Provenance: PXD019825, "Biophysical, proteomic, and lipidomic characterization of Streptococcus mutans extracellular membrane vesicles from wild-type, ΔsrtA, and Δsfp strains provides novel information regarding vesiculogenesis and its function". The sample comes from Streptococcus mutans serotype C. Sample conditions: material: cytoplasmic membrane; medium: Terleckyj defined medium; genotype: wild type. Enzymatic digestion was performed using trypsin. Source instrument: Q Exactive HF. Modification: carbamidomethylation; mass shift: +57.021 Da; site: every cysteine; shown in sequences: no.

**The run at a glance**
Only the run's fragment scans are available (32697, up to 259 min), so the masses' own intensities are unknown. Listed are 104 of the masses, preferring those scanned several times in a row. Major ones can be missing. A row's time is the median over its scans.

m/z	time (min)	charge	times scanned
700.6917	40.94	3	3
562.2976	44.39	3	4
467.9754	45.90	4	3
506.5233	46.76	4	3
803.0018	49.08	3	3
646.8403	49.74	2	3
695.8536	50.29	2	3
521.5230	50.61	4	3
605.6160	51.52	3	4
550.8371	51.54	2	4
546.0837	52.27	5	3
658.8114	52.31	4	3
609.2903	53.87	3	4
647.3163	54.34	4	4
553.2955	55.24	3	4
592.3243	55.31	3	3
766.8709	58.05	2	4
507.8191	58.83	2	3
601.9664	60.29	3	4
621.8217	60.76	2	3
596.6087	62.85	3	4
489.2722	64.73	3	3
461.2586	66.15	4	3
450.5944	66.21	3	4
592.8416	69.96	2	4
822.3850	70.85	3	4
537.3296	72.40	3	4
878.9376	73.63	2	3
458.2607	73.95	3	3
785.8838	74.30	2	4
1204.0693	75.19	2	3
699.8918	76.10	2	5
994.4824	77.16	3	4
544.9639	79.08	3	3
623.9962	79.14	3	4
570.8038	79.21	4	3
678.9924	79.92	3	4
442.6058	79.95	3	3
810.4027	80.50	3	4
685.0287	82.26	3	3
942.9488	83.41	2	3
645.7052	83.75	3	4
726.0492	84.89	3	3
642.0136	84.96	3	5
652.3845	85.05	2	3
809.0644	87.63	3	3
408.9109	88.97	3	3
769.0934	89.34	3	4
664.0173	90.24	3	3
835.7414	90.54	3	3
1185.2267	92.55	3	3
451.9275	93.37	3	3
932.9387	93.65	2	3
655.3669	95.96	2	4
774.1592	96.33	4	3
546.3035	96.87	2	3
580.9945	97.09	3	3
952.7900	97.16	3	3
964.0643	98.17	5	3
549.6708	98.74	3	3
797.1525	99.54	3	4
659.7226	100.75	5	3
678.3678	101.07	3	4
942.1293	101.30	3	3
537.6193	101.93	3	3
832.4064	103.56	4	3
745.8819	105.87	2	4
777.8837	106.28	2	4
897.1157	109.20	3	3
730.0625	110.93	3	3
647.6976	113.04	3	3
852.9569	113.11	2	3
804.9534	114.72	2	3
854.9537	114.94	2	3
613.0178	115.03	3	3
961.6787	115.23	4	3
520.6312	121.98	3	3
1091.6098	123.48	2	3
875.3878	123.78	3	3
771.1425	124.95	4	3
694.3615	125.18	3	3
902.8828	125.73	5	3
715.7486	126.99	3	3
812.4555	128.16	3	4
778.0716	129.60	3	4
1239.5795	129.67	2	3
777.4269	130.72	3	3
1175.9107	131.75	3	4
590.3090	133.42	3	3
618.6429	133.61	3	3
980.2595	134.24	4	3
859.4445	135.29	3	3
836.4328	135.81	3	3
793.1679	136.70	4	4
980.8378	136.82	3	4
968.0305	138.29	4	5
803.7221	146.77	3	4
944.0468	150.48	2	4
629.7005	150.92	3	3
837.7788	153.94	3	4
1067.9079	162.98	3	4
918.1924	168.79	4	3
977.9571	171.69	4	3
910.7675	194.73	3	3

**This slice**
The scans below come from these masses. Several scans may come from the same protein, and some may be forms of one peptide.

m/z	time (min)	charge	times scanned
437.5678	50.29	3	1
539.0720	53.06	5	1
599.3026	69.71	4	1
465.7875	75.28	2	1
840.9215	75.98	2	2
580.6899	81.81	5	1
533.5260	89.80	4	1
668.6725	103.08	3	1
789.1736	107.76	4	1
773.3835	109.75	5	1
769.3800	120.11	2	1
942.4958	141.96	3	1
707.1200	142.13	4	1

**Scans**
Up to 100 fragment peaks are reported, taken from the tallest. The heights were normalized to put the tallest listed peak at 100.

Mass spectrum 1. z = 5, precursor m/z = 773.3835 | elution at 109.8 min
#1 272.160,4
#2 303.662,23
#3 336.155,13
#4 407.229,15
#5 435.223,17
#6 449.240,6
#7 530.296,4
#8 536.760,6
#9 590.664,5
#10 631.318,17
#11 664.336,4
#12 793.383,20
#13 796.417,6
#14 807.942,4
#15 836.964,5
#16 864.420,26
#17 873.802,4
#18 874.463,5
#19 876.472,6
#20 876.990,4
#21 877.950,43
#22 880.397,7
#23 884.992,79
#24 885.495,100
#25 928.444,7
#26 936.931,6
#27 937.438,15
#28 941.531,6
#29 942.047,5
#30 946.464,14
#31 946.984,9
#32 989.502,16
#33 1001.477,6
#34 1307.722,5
Peak labels:
793.383: y6
864.420: y7 +A
1001.477: y8 +H
536.760: y9^2 +A
880.397: y15^2
936.931: y16^2 +I
989.502: b8
796.417: b13^2
877.950: b14^2 +Y
946.464: b15^2 +H
631.318: b15^3
664.336: b16^3 +V
Proposed peptides:
1) RLAYEIQDFREGLYHVINVETEDAHALNEFDR - fairly confident
Protein: Small ribosomal subunit protein bS6 (rpsF, Q8DSD7)

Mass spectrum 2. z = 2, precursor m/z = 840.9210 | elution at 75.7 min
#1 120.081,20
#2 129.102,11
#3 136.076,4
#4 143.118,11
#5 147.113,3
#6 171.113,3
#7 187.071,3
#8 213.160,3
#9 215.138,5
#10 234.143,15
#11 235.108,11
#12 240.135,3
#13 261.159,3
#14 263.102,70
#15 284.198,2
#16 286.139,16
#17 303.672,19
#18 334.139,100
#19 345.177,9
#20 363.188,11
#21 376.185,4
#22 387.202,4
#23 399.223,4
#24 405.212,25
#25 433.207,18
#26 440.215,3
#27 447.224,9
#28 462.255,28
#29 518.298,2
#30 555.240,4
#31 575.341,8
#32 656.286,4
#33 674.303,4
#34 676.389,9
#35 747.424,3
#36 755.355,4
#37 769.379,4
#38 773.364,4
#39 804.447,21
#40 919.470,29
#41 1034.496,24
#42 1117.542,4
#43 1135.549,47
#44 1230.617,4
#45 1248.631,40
Peak labels:
147.113: y1 +K
234.143: y2 +S
363.188: y3 +E
462.255: y4 +V
575.341: y5 +I
676.389: y6 +T
747.424: y7 +A
804.447: y8 +G
919.470: y9 +N[Deamidated]
1034.496: y10 +D
1135.549: y11 +T
1248.631: y12 +L
263.102: b2 +FD
334.139: b3 +A
433.207: b4 +V
129.102: y1-H2O
345.177: y3-H2O
1117.542: y11-H2O
1230.617: y12-H2O
235.108: a2
405.212: a4
143.118: internal AV-CO
171.113: internal AV
187.071: internal DA
213.160: internal VL
215.138: internal LT
284.198: internal AVL
286.139: internal DAV
399.223: internal DAVL
120.081: F immonium
Proposed peptides:
1) FDAVLTDN[Deamidated]GATIVESK - confident
Protein: Small ribosomal subunit protein bS6 (rpsF, Q8DSD7)

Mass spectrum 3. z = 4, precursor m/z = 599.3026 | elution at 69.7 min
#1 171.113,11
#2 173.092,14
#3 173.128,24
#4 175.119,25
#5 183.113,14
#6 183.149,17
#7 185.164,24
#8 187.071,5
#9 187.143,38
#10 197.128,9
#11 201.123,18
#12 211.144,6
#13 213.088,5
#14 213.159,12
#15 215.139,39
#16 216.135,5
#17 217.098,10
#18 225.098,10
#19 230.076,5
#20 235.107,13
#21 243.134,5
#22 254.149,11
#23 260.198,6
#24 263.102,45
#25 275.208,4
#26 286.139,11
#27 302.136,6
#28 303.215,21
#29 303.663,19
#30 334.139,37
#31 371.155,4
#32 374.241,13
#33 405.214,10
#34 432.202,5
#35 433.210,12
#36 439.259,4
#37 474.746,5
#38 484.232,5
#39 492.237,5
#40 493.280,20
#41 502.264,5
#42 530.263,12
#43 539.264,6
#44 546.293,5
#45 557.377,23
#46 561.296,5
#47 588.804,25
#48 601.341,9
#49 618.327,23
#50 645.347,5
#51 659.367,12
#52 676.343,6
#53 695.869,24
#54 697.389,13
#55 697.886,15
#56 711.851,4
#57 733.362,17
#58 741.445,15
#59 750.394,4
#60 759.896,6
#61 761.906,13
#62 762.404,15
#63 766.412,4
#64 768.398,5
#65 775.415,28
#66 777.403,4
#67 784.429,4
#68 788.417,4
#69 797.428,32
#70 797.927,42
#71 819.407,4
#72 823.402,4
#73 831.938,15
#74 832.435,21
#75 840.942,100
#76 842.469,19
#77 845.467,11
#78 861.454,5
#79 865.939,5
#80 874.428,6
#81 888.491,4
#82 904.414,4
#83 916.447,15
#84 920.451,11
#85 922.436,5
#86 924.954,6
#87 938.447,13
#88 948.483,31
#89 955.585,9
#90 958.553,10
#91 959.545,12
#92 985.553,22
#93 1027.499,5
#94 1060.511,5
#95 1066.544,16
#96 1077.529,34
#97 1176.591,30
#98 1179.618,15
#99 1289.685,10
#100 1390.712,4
Against scan 2, the neutral mass is about 713.35 Da heavier. Shared peaks include scan 2's b2, b3 and b4.
Peak labels:
175.119: y1 +R
303.215: y2 +K
618.327: y4 +WE
733.362: y5 +D
861.454: y6 +K
948.483: y7 +S
474.746: y7^2
1077.529: y8 +E
539.264: y8^2
1176.591: y9 +V
588.804: y9^2
1289.685: y10 +I
645.347: y10^2
1390.712: y11 +T
695.869: y11^2
759.896: y13^2 +GA
874.428: y15^2 +DN
924.954: y16^2 +T
1066.544: y19^2 +AVL
263.102: b2 +FD
334.139: b3 +A
433.210: b4 +V
546.293: b5 +L
1060.511: y8-NH3
530.263: y8-H2O^2
916.447: y16-NH3^2
235.107: a2
405.214: a4
286.139: internal DAV
Proposed peptides:
1) FDAVLTDNGATIVESKDWEKR - confident
Protein: Small ribosomal subunit protein bS6 (rpsF, Q8DSD7)

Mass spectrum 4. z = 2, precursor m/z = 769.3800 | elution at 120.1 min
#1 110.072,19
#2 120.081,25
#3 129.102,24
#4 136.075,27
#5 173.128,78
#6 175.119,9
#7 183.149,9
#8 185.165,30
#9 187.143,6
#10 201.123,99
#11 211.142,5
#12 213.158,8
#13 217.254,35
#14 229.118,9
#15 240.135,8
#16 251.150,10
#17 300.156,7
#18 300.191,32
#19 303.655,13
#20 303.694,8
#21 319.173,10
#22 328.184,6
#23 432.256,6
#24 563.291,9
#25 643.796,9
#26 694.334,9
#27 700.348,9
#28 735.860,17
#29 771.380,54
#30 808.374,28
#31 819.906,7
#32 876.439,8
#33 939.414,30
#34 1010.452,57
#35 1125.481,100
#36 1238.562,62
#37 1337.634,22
Peak labels:
175.119: y1 +R
319.173: y3 +GS
432.256: y4 +L
563.291: y5 +M
694.334: y6 +M
808.374: y7 +N
939.414: y8 +M
1010.452: y9 +A
1125.481: y10 +D
1238.562: y11 +I
1337.634: y12 +V
201.123: b2 +SI
300.191: b3 +V
173.128: a2
185.165: internal IV-CO
213.158: internal IV
229.118: internal ID
300.156: internal IDA
328.184: internal VID
Proposed peptides:
1) SIVIDAMNMMLGSR - confident
Protein: DNA repair protein RecN (recN, A0AAX1K0N0)

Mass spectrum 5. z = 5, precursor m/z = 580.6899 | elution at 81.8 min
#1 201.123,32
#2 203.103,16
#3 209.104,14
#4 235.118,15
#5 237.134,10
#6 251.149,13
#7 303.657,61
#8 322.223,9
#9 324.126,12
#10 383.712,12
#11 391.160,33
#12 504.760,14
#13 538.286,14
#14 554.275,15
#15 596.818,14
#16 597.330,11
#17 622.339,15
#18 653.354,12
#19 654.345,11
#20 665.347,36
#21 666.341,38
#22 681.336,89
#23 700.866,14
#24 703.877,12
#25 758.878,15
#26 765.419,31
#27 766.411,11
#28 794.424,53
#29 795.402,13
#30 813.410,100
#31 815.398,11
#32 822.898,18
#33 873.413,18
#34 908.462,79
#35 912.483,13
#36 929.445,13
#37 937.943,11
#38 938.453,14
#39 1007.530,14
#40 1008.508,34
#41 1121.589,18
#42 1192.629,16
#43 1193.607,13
Peak labels:
765.419: y6
1008.508: y8 +NE
504.760: y8^2
1121.589: y9 +L
1192.629: y10 +A
596.818: y10^2
665.347: y11^2 +H
700.866: y12^2 +A
822.898: y14^2 +ED
937.943: y16^2 +ET
681.336: b6-H2O
794.424: b7-H2O
908.462: b8-H2O
1007.530: b9-H2O
201.123: internal LS
209.104: internal AH
237.134: internal HV
391.160: internal NEF
Proposed peptides:
1) EGLYHVINVETEDAHALNEFDRLSK - fairly confident
Protein: Small ribosomal subunit protein bS6 (rpsF, Q8DSD7)

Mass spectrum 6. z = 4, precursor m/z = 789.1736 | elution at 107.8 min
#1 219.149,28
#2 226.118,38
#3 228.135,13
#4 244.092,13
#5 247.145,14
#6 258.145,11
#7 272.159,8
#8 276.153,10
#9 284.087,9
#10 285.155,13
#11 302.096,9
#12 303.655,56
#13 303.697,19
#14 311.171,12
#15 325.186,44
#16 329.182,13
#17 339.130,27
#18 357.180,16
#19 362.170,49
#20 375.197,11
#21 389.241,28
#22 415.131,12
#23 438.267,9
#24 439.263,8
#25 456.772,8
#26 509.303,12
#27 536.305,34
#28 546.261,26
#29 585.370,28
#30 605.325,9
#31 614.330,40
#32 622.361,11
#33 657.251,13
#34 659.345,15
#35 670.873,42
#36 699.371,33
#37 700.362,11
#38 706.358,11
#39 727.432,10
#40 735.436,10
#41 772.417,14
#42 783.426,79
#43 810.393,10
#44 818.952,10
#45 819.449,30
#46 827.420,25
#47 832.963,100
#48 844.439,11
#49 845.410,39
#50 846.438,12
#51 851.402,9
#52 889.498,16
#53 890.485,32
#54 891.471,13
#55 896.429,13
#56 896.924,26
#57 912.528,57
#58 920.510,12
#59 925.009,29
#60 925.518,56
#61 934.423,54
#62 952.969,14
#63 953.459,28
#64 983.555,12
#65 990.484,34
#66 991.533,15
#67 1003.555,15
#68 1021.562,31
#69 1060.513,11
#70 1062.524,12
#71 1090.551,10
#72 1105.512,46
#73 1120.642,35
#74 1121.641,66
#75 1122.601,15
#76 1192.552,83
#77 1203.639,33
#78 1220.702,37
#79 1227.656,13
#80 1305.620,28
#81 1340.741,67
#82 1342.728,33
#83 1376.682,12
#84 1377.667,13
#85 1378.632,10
Peak labels:
276.153: y2 +EK
389.241: y3 +I
536.305: y4 +F
699.371: y5 +Y
827.420: y6 +Q
990.484: y7 +Y
1105.512: y8 +D
1192.552: y9 +S
1305.620: y10 +I
1376.682: y11 +A
285.155: b3 +IGN
706.358: b7
819.449: b8 +L
890.485: b9 +A
1003.555: b10 +I
1227.656: b12 +SH
614.330: b12^2
1340.741: b13 +I
670.873: b13^2
783.426: b15^2 +PQ
832.963: b16^2 +V
889.498: b17^2 +I
925.009: b18^2 +A
258.145: y2-H2O
810.393: y6-NH3
605.325: b12-H2O^2
226.118: internal PQ
228.135: internal QV
272.159: internal AIS
325.186: internal PQV
438.267: internal IPQV
509.303: internal PQVIA
925.518: b18^2+i
Proposed peptides:
1) IGNHGQVLAISHIPQVIAISDYQYFIEK - confident
Protein: DNA repair protein RecN (recN, A0AAX1K0N0)

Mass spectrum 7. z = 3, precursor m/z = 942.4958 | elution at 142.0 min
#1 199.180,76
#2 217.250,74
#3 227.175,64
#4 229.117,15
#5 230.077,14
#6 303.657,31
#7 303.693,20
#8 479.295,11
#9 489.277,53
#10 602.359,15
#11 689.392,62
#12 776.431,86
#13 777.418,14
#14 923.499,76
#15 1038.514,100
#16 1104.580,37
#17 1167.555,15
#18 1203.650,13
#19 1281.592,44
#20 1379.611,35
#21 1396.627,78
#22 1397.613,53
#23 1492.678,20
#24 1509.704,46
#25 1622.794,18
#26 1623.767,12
Peak labels:
489.277: y4
602.359: y5 +L
689.392: y6 +S
776.431: y7 +S
923.499: y8 +F
1038.514: y9 +D
1167.555: y10 +E
1281.592: y11 +N
1396.627: y12 +D
1509.704: y13 +L
1622.794: y14 +L
227.175: b2 +LI
1104.580: b10
1203.650: b11 +V
1379.611: y12-NH3
1492.678: y13-NH3
199.180: a2
229.117: internal LD
230.077: internal DN
Proposed peptides:
1) LIVDTLTNAYVLLDNEDFSSLTNVR - fairly confident
Protein: a variant or close relative of DNA repair protein RecN (recN, A0AAX1K0N0)

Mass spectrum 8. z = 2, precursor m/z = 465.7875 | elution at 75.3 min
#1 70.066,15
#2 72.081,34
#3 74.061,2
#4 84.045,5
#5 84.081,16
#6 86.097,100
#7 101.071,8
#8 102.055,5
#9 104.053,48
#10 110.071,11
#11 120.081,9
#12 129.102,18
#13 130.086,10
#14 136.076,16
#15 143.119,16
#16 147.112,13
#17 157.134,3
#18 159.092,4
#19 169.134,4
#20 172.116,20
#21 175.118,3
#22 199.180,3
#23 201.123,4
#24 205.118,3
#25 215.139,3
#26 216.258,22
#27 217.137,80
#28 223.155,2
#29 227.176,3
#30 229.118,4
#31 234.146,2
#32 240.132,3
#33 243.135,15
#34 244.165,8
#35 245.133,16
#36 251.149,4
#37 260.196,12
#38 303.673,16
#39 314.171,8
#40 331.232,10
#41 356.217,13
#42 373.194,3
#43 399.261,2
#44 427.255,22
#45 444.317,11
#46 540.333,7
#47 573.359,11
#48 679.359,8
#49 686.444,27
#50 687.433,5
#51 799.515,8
Peak labels:
147.112: y1 +K
260.196: y2 +I
331.232: y3 +A
444.317: y4 +I
573.359: y5 +E
686.444: y6 +L
245.133: b2 +ML
129.102: y1-H2O
130.086: y1-NH3
217.137: a2
199.180: internal LL-CO
215.139: internal LE-CO
227.176: internal LL
243.135: internal LE
314.171: internal EIA
356.217: internal LLE
427.255: internal LEIA
84.045: E-H2O immonium
84.081: K-NH3 immonium
86.097: L/I immonium
102.055: E immonium
104.053: M immonium
Proposed peptides:
1) MLLEIAIK - confident
Protein: DNA repair protein RecN (recN, A0AAX1K0N0)

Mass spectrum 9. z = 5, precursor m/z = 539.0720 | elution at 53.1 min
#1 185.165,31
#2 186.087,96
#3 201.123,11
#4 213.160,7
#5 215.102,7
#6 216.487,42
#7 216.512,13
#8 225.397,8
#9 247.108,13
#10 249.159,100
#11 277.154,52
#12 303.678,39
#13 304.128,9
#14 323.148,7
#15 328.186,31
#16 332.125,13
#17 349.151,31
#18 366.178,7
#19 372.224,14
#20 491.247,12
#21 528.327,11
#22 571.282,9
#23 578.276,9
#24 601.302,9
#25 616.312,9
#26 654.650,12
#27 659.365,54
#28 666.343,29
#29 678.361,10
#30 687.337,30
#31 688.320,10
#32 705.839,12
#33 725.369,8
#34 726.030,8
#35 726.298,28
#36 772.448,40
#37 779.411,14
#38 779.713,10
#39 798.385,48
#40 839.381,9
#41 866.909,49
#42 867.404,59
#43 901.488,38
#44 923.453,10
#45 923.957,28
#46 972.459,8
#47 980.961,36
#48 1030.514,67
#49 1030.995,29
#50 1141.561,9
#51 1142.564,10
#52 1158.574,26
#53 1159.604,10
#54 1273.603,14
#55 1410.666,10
Peak labels:
372.224: y3 +PQK
528.327: y4 +R
659.365: y5 +M
772.448: y6 +L
901.488: y7 +E
1158.574: y9 +QE
1273.603: y10 +D
1410.666: y11 +H
705.839: y11^2
798.385: y13^2 +GQ
866.909: y14^2 +H
578.276: y14^3
923.453: y15^2 +I
980.961: y16^2 +D
1030.514: y17^2 +V
687.337: y17^3
1141.561: y9-NH3
571.282: y9-NH3^2
972.459: y16-NH3^2
323.148: internal HGQ
328.186: internal LVD
349.151: internal GQY
366.178: internal DIH
491.247: internal YLVD
867.404: y14^2+i
1142.564: y9-NH3+i
Proposed peptides:
1) AVGQYLVDIHGQHDQEELMRPQK - confident
Protein: DNA repair protein RecN (recN, A0AAX1K0N0)

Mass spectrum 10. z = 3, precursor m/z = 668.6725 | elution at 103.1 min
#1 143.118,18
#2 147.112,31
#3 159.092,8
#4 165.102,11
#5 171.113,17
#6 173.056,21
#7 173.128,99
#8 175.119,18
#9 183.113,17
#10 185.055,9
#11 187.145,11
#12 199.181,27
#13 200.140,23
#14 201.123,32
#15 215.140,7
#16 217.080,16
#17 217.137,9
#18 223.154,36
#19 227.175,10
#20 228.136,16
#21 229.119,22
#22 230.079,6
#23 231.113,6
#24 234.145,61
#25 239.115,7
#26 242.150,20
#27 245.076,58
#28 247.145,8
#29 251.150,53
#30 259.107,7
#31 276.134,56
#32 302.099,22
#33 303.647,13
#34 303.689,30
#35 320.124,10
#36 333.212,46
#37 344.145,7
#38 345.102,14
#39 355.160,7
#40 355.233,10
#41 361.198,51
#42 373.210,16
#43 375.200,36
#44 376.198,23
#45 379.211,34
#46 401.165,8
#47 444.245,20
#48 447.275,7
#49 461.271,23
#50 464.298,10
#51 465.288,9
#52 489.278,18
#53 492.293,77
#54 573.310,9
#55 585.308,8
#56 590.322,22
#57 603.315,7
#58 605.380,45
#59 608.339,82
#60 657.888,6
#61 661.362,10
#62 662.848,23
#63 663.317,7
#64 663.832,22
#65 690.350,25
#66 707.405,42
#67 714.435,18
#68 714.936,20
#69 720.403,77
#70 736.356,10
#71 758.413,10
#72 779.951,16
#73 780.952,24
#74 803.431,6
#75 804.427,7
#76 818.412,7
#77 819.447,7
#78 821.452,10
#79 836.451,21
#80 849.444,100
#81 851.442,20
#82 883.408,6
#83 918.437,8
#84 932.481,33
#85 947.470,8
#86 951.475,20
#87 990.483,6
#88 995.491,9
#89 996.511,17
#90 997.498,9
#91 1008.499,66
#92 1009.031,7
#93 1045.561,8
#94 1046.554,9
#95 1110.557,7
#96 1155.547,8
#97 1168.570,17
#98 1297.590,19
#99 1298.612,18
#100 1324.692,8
Peak labels:
147.112: y1 +K
234.145: y2 +S
333.212: y3 +V
461.271: y4 +Q
608.339: y5 +F
707.405: y6 +V
836.451: y7 +E
951.475: y8 +D
1008.499: y9 +G
251.150: b2 +HI
379.211: b3 +Q
492.293: b4 +L
605.380: b5 +L
720.403: b6 +D
849.444: b7 +E
996.511: b8 +F
1168.570: b10 +GD
1297.590: b11 +E
444.245: y4-NH3
590.322: y5-H2O
990.483: y9-H2O
361.198: b3-H2O
223.154: a2
464.298: a4
821.452: a7
173.056: internal GD
199.181: internal LL-CO
200.140: internal QV-CO
201.123: internal LD-CO
217.080: internal DE-CO
227.175: internal LL
228.136: internal QV
229.119: internal LD
242.150: internal IQ
245.076: internal DE
247.145: internal VF
276.134: internal FQ
302.099: internal GDE
320.124: internal FGD
344.145: internal DEV
355.233: internal IQL
375.200: internal VFQ
401.165: internal GDEV
Proposed peptides:
1) HIQLLDEFGDEVFQVSK - confident
Protein: DNA repair protein RecN (recN, A0AAX1K0N0)

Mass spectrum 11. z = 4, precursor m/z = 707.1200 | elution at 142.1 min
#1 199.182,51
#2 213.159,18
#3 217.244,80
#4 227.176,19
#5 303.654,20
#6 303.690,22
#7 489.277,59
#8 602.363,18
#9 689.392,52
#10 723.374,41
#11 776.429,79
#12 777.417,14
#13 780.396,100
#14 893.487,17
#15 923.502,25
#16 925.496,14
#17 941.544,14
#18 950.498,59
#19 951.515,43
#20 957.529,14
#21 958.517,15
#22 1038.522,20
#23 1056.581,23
Same neutral mass as scan 7, in a different charge state and at about the same time. Recurring here: that scan's b2, y4, y5, y6, y7, y8 and y9.
Peak labels:
489.277: y4
602.363: y5 +L
689.392: y6 +S
776.429: y7 +S
923.502: y8 +F
1038.522: y9 +D
227.176: b2 +LI
941.544: b9
199.182: a2
213.159: internal IV
Proposed peptides:
1) LIVDTLTNAYVLLDNEDFSSLTNVR - fairly confident
Protein: a variant or close relative of DNA repair protein RecN (recN, A0AAX1K0N0)

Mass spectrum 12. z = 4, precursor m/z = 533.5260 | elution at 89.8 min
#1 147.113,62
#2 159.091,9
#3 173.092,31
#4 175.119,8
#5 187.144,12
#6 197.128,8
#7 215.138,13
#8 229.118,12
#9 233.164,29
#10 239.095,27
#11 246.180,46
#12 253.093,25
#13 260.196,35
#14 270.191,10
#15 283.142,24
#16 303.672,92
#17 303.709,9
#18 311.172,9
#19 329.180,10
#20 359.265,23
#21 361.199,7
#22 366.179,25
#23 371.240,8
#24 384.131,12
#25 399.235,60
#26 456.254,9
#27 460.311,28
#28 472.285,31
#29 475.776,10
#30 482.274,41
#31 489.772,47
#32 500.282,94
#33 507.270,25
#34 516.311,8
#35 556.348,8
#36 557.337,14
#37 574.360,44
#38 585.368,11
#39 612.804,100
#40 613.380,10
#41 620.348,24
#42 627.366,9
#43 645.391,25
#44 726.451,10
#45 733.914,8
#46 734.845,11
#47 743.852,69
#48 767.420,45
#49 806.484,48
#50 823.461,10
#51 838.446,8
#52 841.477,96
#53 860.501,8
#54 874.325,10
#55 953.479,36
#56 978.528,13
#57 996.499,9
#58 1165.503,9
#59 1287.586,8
Peak labels:
147.113: y1 +K
246.180: y2 +V
359.265: y3 +L
460.311: y4 +T
574.360: y5 +N
645.391: y6 +A
270.191: b2 +RL
399.235: b3 +E
500.282: b4 +T
726.451: b6 +IL
841.477: b7 +D
978.528: b8 +H
489.772: b8^2
612.804: b10^2 +MD
743.852: b12^2 +FD
556.348: y5-H2O
482.274: b4-H2O
823.461: b7-H2O
734.845: b12-H2O^2
371.240: a3
472.285: a4
187.144: internal TI-CO
197.128: internal TI-H2O
215.138: internal TI
229.118: internal LD
253.093: internal DH
311.172: internal NTL-H2O
329.180: internal NTL
366.179: internal LDH
384.131: internal DHM
Proposed peptides:
1) RLETILDHMDFDANTLVK - confident
Protein: DNA repair protein RecN (recN, A0AAX1K0N0)

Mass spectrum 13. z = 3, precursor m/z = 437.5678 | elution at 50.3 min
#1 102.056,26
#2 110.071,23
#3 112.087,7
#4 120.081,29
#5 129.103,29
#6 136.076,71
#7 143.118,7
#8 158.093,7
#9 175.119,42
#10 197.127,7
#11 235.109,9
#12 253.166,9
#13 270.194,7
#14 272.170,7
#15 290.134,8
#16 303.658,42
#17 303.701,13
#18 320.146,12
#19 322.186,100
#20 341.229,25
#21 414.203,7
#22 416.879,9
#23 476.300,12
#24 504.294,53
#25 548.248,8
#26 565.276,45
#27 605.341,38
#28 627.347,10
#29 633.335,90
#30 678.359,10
Peak labels:
175.119: y1 +R
322.186: y2 +F
565.276: y4 +QD
678.359: y5 +I
270.194: b2 +RL
341.229: b3 +A
504.294: b4 +Y
633.335: b5 +E
158.093: y1-NH3
548.248: y4-NH3
253.166: b2-NH3
476.300: a4
605.341: a5
235.109: internal AY
102.056: E immonium
112.087: R-NH3 immonium
120.081: F immonium
136.076: Y immonium
Proposed peptides:
1) RLAYEIQDFR - confident
Protein: Small ribosomal subunit protein bS6 (rpsF, Q8DSD7)

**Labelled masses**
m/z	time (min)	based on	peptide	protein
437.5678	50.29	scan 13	RLAYEIQDFR	rpsF
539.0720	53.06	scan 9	AVGQYLVDIHGQHDQEELMRPQK	recN
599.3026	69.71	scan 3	FDAVLTDNGATIVESKDWEKR	rpsF
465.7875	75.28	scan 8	MLLEIAIK	recN
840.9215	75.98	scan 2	FDAVLTDN[Deamidated]GATIVESK	rpsF
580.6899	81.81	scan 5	EGLYHVINVETEDAHALNEFDRLSK	rpsF
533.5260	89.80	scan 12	RLETILDHMDFDANTLVK	recN
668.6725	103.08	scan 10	HIQLLDEFGDEVFQVSK	recN
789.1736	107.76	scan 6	IGNHGQVLAISHIPQVIAISDYQYFIEK	recN
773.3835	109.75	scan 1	RLAYEIQDFREGLYHVINVETEDAHALNEFDR	rpsF
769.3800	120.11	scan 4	SIVIDAMNMMLGSR	recN
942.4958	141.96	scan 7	LIVDTLTNAYVLLDNEDFSSLTNVR	a variant or close relative of recN
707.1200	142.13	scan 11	LIVDTLTNAYVLLDNEDFSSLTNVR	a variant or close relative of recN

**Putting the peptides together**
- Scans 1, 2, 3, 5 and 13: 5 peptides of Small ribosomal subunit protein bS6 (rpsF, Q8DSD7). These scans cover residues 26-81 of its 96 residues.
- Scans 4, 6, 7, 8, 9, 10, 11 and 12: 7 peptides of DNA repair protein RecN (recN, A0AAX1K0N0) or of its close relatives.